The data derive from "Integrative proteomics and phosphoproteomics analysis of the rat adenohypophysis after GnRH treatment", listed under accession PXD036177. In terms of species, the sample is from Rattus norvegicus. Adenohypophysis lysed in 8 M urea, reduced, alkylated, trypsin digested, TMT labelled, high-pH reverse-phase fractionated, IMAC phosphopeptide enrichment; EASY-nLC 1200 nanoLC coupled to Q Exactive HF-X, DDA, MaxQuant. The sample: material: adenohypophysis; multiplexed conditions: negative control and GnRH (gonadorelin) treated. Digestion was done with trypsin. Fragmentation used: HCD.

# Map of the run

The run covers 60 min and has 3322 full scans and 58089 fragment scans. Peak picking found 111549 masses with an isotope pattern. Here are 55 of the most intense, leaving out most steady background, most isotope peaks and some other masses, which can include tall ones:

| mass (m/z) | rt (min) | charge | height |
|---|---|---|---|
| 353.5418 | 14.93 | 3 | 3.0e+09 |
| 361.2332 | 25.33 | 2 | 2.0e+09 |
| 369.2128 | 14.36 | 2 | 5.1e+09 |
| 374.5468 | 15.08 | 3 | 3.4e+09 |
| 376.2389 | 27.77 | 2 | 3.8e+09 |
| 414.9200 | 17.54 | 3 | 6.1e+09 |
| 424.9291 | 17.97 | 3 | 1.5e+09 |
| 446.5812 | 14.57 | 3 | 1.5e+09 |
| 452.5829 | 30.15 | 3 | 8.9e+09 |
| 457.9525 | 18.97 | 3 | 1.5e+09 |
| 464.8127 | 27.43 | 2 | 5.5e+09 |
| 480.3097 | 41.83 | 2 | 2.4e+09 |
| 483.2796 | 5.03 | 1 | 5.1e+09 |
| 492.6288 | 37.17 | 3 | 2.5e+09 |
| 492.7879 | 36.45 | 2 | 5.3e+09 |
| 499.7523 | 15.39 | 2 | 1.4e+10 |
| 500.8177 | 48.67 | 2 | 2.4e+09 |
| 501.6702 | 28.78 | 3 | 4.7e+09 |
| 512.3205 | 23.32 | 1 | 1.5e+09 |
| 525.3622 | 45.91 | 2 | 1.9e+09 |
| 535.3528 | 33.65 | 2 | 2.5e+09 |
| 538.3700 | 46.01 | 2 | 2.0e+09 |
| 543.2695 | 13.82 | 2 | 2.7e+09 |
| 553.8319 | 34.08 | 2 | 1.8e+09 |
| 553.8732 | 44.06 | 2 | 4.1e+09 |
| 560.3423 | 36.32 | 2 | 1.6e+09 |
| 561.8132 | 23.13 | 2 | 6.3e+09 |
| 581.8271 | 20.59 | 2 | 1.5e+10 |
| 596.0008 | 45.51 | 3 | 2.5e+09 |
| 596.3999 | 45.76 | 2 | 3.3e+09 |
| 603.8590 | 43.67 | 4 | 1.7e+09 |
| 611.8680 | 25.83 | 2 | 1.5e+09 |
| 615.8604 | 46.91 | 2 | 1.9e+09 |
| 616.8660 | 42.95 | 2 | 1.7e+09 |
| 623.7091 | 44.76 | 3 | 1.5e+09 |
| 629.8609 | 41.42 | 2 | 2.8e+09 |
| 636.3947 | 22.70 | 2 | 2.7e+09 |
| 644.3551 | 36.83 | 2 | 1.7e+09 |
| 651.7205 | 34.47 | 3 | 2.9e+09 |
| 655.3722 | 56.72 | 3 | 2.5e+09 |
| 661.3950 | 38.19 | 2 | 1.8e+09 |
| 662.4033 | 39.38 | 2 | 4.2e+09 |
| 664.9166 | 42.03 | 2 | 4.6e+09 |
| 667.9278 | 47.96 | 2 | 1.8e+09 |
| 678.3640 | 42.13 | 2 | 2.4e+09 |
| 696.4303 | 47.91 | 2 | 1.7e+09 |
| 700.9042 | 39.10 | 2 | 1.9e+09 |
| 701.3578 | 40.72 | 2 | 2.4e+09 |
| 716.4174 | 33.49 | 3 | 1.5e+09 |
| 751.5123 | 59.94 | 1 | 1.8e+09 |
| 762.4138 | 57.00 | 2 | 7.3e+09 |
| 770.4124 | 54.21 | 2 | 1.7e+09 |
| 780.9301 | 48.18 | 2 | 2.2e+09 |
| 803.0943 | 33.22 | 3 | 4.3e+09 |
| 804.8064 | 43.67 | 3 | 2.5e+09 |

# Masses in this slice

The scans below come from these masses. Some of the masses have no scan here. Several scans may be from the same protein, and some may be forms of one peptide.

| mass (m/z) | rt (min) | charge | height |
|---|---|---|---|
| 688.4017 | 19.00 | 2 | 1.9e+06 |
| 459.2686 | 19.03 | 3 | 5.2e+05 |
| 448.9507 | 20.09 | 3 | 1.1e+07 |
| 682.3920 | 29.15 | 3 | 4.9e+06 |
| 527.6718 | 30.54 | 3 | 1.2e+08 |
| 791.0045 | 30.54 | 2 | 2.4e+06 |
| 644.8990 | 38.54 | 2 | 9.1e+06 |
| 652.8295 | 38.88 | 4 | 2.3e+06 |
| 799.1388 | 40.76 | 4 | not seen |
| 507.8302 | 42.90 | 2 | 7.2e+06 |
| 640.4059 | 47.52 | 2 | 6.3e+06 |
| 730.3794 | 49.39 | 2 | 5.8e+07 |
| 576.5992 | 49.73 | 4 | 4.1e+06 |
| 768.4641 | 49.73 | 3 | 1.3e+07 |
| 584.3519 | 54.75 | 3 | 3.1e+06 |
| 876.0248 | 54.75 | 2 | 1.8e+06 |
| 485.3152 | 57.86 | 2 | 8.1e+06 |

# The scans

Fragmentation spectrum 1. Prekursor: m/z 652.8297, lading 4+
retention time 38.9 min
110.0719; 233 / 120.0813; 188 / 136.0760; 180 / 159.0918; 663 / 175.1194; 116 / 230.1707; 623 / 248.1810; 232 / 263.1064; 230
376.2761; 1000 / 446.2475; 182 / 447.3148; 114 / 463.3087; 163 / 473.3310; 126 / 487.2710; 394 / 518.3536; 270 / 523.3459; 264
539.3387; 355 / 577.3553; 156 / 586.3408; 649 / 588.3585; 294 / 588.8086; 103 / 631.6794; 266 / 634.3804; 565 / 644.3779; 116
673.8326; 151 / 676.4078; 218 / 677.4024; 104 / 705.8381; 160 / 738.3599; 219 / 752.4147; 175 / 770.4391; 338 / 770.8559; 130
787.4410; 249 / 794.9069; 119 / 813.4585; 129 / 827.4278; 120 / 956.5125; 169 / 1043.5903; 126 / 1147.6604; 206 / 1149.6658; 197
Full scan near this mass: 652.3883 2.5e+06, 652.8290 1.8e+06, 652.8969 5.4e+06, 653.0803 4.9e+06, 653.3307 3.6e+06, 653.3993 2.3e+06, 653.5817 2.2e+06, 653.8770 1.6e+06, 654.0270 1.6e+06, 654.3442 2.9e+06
Match: [TMT6plex]-QEVPSWLESM[Oxidation]AYEHHYK[TMT6plex]
Est. probability: 99%
From: RNA helicase (Ddx3y, A0A8I6A7A4)
Fragment assignments: Imm-H (110.0719) | Imm-Y (136.0760) | Imm-W (159.0918) | intact tag (230.1707) | y1+ (376.2761) | b2+ (487.2710) | y2+ (539.3387) | b3+ (586.3408) | y7++ (588.8086) | y3+ (676.4078) | y9++ (705.8381) | b5-H2O+ (752.4147) | b5+ (770.4391) | y4+ (813.4585) | b6+ (956.5125)

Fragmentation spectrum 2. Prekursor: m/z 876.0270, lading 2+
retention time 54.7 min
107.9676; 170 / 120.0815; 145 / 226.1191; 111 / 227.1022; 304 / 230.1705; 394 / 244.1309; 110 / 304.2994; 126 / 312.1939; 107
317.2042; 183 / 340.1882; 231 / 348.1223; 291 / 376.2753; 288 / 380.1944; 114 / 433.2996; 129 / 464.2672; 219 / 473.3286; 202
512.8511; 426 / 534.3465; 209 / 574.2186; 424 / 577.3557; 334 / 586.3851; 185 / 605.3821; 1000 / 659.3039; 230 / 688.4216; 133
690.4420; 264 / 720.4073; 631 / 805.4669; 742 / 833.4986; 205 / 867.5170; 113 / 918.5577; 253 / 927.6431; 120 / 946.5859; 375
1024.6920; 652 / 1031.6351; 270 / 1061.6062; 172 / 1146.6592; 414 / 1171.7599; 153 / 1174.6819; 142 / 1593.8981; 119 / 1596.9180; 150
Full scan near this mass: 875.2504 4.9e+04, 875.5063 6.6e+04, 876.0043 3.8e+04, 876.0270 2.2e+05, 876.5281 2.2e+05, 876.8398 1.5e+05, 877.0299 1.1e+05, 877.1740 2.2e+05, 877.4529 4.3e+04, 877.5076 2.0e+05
Match: [TMT6plex]-SFLLDLLN[Deamidated]ATGK[TMT6plex]
Est. probability: 99%
From: RNA helicase (Ddx3y, A0A8I6A7A4)
Fragment assignments: Imm-F (120.0815) | intact tag (230.1705) | b1+ (317.2042) | y1+ (376.2753) | y2+ (433.2996) | b2+ (464.2672) | y3+ (534.3465) | b3+ (577.3557) | y4+ (605.3821) | b4+ (690.4420) | y5+ (720.4073) | b5+ (805.4669) | y6+ (833.4986) | precursor-NH3++ (867.5170) | b6+ (918.5577) | y7+ (946.5859) | b7+ (1031.6351) | y8+ (1061.6062) | b8+ (1146.6592) | y9+ (1174.6819)

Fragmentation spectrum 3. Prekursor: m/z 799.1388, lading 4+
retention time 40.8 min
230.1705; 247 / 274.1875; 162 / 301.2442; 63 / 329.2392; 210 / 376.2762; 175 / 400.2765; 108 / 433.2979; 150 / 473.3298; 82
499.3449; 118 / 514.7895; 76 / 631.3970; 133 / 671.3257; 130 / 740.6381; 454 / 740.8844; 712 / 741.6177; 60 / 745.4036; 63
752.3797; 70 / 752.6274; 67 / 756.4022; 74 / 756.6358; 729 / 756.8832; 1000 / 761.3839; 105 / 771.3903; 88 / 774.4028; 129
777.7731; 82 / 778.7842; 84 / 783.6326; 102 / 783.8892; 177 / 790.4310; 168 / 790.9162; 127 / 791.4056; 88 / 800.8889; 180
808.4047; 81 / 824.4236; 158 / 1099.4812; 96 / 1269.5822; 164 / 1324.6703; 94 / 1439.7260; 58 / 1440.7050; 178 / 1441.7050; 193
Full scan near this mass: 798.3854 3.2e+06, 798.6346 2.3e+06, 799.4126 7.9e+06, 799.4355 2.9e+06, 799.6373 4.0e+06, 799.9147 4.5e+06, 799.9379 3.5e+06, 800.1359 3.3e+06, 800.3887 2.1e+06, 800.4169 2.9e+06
Match: none found
Some peaks fit a peptide that may have been co-isolated: [TMT6plex]-VAVC[Carbamidomethyl]DMMEGK[TMT6plex], charge 2, m/z 799.41; its peaks: y1+ (376.2762) | b2+ (400.2765) | y2+ (433.2979) | b3+ (499.3449) | b5+ (774.4028) | y5+ (824.4236) | y7+ (1099.4812) | y9+ (1269.5822)

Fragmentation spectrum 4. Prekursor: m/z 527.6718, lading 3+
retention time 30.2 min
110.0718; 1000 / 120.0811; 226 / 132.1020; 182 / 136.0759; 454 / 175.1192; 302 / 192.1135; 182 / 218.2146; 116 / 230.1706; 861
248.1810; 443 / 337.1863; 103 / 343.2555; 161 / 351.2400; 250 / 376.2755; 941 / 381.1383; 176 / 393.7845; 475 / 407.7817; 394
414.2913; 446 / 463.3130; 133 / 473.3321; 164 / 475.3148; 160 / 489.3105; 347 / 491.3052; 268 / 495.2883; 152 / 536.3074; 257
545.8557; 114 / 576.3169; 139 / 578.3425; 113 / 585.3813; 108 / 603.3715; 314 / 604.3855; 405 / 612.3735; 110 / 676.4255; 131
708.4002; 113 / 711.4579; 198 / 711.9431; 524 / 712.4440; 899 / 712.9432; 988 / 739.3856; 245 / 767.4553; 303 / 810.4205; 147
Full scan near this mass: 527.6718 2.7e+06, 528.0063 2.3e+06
Match: [TMT6plex]-K[TMT6plex]NIYIDK[TMT6plex]
Est. probability: 99%
From: Succinate--CoA ligase [ADP/GDP-forming] subunit alpha, mitochondrial (Suclg1, P13086)
Fragment assignments: Imm-Y (136.0759) | intact tag (230.1706) | b2++ (351.2400) | y1+ (376.2755) | b3++ (407.7817) | b4++ (489.3105) | y2+ (491.3052) | b5++ (545.8557) | b6++ (603.3715) | y3+ (604.3855) | y4+ (767.4553)

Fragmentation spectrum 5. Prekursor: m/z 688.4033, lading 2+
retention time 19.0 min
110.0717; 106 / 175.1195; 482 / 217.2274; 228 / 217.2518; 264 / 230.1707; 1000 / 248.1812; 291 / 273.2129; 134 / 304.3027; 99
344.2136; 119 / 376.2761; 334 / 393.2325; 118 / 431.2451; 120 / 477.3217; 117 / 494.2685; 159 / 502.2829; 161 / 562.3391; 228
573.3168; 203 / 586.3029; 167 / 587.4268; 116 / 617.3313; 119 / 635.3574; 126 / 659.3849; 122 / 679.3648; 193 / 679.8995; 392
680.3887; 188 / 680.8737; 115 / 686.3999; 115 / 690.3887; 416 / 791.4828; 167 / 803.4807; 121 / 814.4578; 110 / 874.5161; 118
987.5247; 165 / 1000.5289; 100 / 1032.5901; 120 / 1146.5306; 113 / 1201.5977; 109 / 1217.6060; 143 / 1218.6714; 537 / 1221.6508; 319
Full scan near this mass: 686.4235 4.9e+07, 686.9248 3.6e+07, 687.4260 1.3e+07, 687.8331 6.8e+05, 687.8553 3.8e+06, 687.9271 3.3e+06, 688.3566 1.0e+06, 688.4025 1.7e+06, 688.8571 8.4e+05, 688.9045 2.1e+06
Match: [TMT6plex]-NSAALQGEK[TMT6plex]
Est. probability: 99%
From: RNA uridylyltransferase (Tut4, A0A8I6GFX3)
Fragment assignments: intact tag (230.1707) | b1+ (344.2136) | y1+ (376.2761) | y5-H2O++ (393.2325) | b2+ (431.2451) | b3+ (502.2829) | y3+ (562.3391) | b4+ (573.3168) | b5+ (686.3999) | y4+ (690.3887) | y5+ (803.4807) | b6+ (814.4578) | y6+ (874.5161) | b8+ (1000.5289) | y8+ (1032.5901)

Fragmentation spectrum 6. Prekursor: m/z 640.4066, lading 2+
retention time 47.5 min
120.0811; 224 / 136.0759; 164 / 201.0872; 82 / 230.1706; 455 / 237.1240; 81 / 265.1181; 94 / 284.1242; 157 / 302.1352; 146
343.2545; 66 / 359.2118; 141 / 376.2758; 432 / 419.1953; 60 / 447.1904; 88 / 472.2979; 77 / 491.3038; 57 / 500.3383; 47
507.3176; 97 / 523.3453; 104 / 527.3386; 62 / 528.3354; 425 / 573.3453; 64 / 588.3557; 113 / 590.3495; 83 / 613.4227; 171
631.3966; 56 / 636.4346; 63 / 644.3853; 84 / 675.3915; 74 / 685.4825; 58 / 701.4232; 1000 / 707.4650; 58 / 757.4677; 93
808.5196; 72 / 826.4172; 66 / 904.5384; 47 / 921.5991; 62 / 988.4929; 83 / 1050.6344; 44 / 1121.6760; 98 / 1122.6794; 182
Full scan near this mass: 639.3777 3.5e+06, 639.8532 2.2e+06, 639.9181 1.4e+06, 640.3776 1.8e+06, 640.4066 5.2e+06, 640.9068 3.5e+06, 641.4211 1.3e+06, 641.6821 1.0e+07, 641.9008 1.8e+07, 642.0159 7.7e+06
Match: [TMT6plex]-ELTALFK[TMT6plex]
Est. probability: 99%
From: ArfGAP with SH3 domain, ankyrin repeat and PH domain 2 (Asap2, A0A8I6GLF1)
Fragment assignments: Imm-F (120.0811) | intact tag (230.1706) | b1+ (359.2118) | y1+ (376.2758) | b2+ (472.2979) | y2+ (523.3453) | b3+ (573.3453) | precursor-H2O++ (631.3966) | y3+ (636.4346) | b4+ (644.3853) | y4+ (707.4650) | b5+ (757.4677) | y5+ (808.5196) | b6+ (904.5384) | y6+ (921.5991)

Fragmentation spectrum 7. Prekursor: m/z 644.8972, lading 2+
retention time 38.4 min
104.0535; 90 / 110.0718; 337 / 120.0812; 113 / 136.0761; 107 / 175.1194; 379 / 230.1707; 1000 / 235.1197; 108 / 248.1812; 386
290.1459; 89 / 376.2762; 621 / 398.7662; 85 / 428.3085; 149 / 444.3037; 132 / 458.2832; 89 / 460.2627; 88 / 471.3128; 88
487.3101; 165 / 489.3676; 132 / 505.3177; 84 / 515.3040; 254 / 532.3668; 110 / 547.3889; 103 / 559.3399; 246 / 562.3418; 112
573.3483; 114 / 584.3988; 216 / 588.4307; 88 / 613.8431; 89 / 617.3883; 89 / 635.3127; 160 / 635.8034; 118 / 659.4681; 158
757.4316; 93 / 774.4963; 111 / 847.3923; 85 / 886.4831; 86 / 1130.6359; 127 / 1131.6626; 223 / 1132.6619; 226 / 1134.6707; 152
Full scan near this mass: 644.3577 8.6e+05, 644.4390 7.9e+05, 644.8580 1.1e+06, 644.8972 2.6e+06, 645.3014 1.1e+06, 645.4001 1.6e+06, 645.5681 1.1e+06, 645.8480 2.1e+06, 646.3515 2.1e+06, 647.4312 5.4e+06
Match: [TMT6plex]-DLGLEVGK[TMT6plex]
Est. probability: 20%
Alternatives: [TMT6plex]-GLDIEGVK[TMT6plex] (confidence 15%)
Different peptides fit this precursor.
Fragment assignments (best match): intact tag (230.1707) | y1+ (376.2762) | b2+ (458.2832) | a3+ (487.3101) | b3+ (515.3040) | y3+ (532.3668) | b5+ (757.4316) | y5+ (774.4963)

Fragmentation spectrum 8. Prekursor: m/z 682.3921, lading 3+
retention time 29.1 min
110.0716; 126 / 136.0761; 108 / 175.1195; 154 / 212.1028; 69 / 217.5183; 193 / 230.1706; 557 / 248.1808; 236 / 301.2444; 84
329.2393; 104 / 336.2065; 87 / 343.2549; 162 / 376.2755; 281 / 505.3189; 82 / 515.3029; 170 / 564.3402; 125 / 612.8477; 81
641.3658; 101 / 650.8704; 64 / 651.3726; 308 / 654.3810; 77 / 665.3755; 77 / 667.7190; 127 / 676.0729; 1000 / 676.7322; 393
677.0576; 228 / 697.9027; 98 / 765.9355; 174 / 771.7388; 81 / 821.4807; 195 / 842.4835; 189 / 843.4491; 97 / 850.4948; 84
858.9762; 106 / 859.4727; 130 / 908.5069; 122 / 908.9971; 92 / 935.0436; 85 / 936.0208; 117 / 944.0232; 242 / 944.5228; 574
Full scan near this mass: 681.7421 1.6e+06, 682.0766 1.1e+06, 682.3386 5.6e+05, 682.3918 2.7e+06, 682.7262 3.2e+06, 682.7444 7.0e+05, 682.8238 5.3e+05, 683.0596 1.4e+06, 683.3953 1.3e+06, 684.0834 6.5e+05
Match: [TMT6plex]-VADRPVTQQGLSGMK[TMT6plex]
Est. probability: 99%
From: Intraflagellar transport 74 homolog (Chlamydomonas) (Ift74, F7FIM8)
Fragment assignments: intact tag (230.1706) | a1+ (301.2444) | b1+ (329.2393) | b4++ (336.2065) | y1+ (376.2755) | b3+ (515.3029) | y3+ (564.3402) | b9++ (612.8477) | b10++ (641.3658) | y4+ (651.3726) | b4-NH3+ (654.3810) | b11++ (697.9027) | y12++ (765.9355) | y6+ (821.4807) | b6-NH3+ (850.4948) | y14++ (858.9762) | y14++ M+1 (859.4727)

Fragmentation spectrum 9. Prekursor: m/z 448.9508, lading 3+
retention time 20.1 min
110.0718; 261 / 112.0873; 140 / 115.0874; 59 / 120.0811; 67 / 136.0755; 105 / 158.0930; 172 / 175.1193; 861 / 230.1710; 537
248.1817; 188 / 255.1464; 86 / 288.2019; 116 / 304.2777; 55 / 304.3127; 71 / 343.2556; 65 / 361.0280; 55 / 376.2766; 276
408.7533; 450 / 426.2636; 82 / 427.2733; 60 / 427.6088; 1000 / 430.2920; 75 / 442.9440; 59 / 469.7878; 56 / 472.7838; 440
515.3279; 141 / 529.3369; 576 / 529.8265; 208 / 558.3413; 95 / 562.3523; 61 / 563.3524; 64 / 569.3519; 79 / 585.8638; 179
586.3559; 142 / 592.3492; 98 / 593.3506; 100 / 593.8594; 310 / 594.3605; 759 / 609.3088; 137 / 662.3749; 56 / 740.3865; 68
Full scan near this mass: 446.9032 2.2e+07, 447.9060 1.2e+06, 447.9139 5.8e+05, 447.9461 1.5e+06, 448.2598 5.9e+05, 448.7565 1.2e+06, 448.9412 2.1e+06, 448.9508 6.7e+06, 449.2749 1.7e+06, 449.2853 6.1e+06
Match: [TMT6plex]-NK[TMT6plex]DQLIR
Est. probability: 50%
From: ATP synthase mitochondrial F1 complex assembly factor 2 (Atpaf2, A0ABK0LH14), if the peptide is right
Fragment assignments: Imm-R-NH3 (112.0873) | y1-NH3+ (158.0930) | y1+ (175.1193) | intact tag (230.1710) | y2+ (288.2019) | b3++ (408.7533) | precursor-H2O+++ (442.9440) | b4++ (472.7838) | y4+ (529.3369) | b6++ (585.8638)

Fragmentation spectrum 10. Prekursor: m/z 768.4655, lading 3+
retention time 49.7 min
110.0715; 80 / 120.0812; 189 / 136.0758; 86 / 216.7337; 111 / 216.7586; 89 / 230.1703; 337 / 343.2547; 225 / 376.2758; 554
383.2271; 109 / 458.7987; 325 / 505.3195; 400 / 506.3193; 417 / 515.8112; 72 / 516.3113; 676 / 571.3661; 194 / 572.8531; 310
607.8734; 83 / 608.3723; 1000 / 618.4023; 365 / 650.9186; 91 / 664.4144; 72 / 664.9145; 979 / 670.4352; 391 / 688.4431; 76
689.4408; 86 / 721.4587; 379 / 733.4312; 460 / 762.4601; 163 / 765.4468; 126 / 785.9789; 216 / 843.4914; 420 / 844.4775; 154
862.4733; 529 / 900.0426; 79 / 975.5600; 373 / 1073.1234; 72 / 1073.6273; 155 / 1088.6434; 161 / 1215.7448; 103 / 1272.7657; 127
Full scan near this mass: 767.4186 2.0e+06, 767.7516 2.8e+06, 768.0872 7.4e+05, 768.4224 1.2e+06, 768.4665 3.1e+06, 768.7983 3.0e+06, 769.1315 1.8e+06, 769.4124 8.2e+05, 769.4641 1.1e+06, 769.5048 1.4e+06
Match: [TMT6plex]-TK[TMT6plex]LDDLALLEDLEK[TMT6plex]
Est. probability: 99%
From: Serine/threonine-protein kinase PRP4 homolog (Prp4k, Q5RKH1)
Fragment assignments: intact tag (230.1703) | y1+ (376.2758) | b4++ (458.7987) | y2+ (505.3195) | b5++ (516.3113) | b6++ (572.8531) | b7++ (608.3723) | y3+ (618.4023) | b8++ (664.9145) | b9++ (721.4587) | y4+ (733.4312) | precursor-H2O+++ (762.4601) | b10++ (785.9789) | b11++ (843.4914) | y5+ (862.4733) | b12++ (900.0426) | y6+ (975.5600) | y7+ (1088.6434) | b7+ (1215.7448) | y9+ (1272.7657)

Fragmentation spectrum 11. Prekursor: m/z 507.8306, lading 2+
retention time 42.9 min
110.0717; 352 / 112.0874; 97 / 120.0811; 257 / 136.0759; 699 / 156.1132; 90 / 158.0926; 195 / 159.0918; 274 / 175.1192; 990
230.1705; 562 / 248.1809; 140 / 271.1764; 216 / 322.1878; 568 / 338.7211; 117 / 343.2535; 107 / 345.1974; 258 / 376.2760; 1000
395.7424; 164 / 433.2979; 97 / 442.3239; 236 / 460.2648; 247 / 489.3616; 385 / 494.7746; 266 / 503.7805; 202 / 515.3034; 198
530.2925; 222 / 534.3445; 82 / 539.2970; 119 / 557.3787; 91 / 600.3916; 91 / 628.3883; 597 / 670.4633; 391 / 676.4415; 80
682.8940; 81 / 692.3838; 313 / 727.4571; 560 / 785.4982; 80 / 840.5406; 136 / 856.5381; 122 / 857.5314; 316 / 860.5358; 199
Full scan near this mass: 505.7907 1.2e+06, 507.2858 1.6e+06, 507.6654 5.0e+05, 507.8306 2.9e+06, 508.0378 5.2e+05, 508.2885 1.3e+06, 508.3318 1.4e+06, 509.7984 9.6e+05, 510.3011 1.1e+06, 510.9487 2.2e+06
Match: [TMT6plex]-DLGLVLR
Est. probability: 99%
From: RNA uridylyltransferase (Tut4, A0A8I6GFX3)
Fragment assignments: Imm-R-NH3 (112.0874) | y1-NH3+ (158.0926) | y1+ (175.1192) | intact tag (230.1705) | y2-NH3+ (271.1764) | b1+ (345.1974) | b3+ (515.3034) | y5+ (557.3787) | a4+ (600.3916) | b4+ (628.3883) | y6+ (670.4633) | b5+ (727.4571) | b6+ (840.5406)

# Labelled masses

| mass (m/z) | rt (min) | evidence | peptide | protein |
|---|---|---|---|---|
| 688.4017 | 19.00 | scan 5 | [TMT6plex]-NSAALQGEK[TMT6plex] | Tut4 |
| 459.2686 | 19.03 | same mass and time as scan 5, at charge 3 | [TMT6plex]-NSAALQGEK[TMT6plex] | Tut4 |
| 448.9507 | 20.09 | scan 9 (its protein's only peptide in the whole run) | [TMT6plex]-NK[TMT6plex]DQLIR (only a guess) | Atpaf2, if the peptide is right (rests on one peptide) |
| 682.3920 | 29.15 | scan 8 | [TMT6plex]-VADRPVTQQGLSGMK[TMT6plex] | Ift74 |
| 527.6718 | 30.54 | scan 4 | [TMT6plex]-K[TMT6plex]NIYIDK[TMT6plex] | Suclg1 |
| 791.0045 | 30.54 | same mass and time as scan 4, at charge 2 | [TMT6plex]-K[TMT6plex]NIYIDK[TMT6plex] | Suclg1 |
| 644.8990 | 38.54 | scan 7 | [TMT6plex]-DLGLEVGK[TMT6plex] (only a guess) | - |
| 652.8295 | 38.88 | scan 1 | [TMT6plex]-QEVPSWLESM[Oxidation]AYEHHYK[TMT6plex] | Ddx3y |
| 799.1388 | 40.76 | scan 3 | unknown | - |
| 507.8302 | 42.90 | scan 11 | [TMT6plex]-DLGLVLR | Tut4 |
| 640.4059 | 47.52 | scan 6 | [TMT6plex]-ELTALFK[TMT6plex] | Asap2 |
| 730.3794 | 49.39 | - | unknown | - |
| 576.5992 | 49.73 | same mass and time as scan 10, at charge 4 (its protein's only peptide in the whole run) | [TMT6plex]-TK[TMT6plex]LDDLALLEDLEK[TMT6plex] | Prp4k (rests on one peptide) |
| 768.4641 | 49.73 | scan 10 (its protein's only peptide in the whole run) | [TMT6plex]-TK[TMT6plex]LDDLALLEDLEK[TMT6plex] | Prp4k (rests on one peptide) |
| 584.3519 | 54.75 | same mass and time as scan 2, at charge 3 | [TMT6plex]-SFLLDLLN[Deamidated]ATGK[TMT6plex] | Ddx3y |
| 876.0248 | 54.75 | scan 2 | [TMT6plex]-SFLLDLLN[Deamidated]ATGK[TMT6plex] | Ddx3y |
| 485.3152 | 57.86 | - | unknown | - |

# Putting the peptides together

- Scans 1 and 2: 2 peptides of RNA helicase (Ddx3y, A0A8I6A7A4). These scans cover residues 422-433 and 581-597 of its 674 residues.
- Scans 5 and 11: 2 peptides of RNA uridylyltransferase (Tut4, A0A8I6GFX3). These scans cover residues 85-91 and 217-225 of its 1652 residues.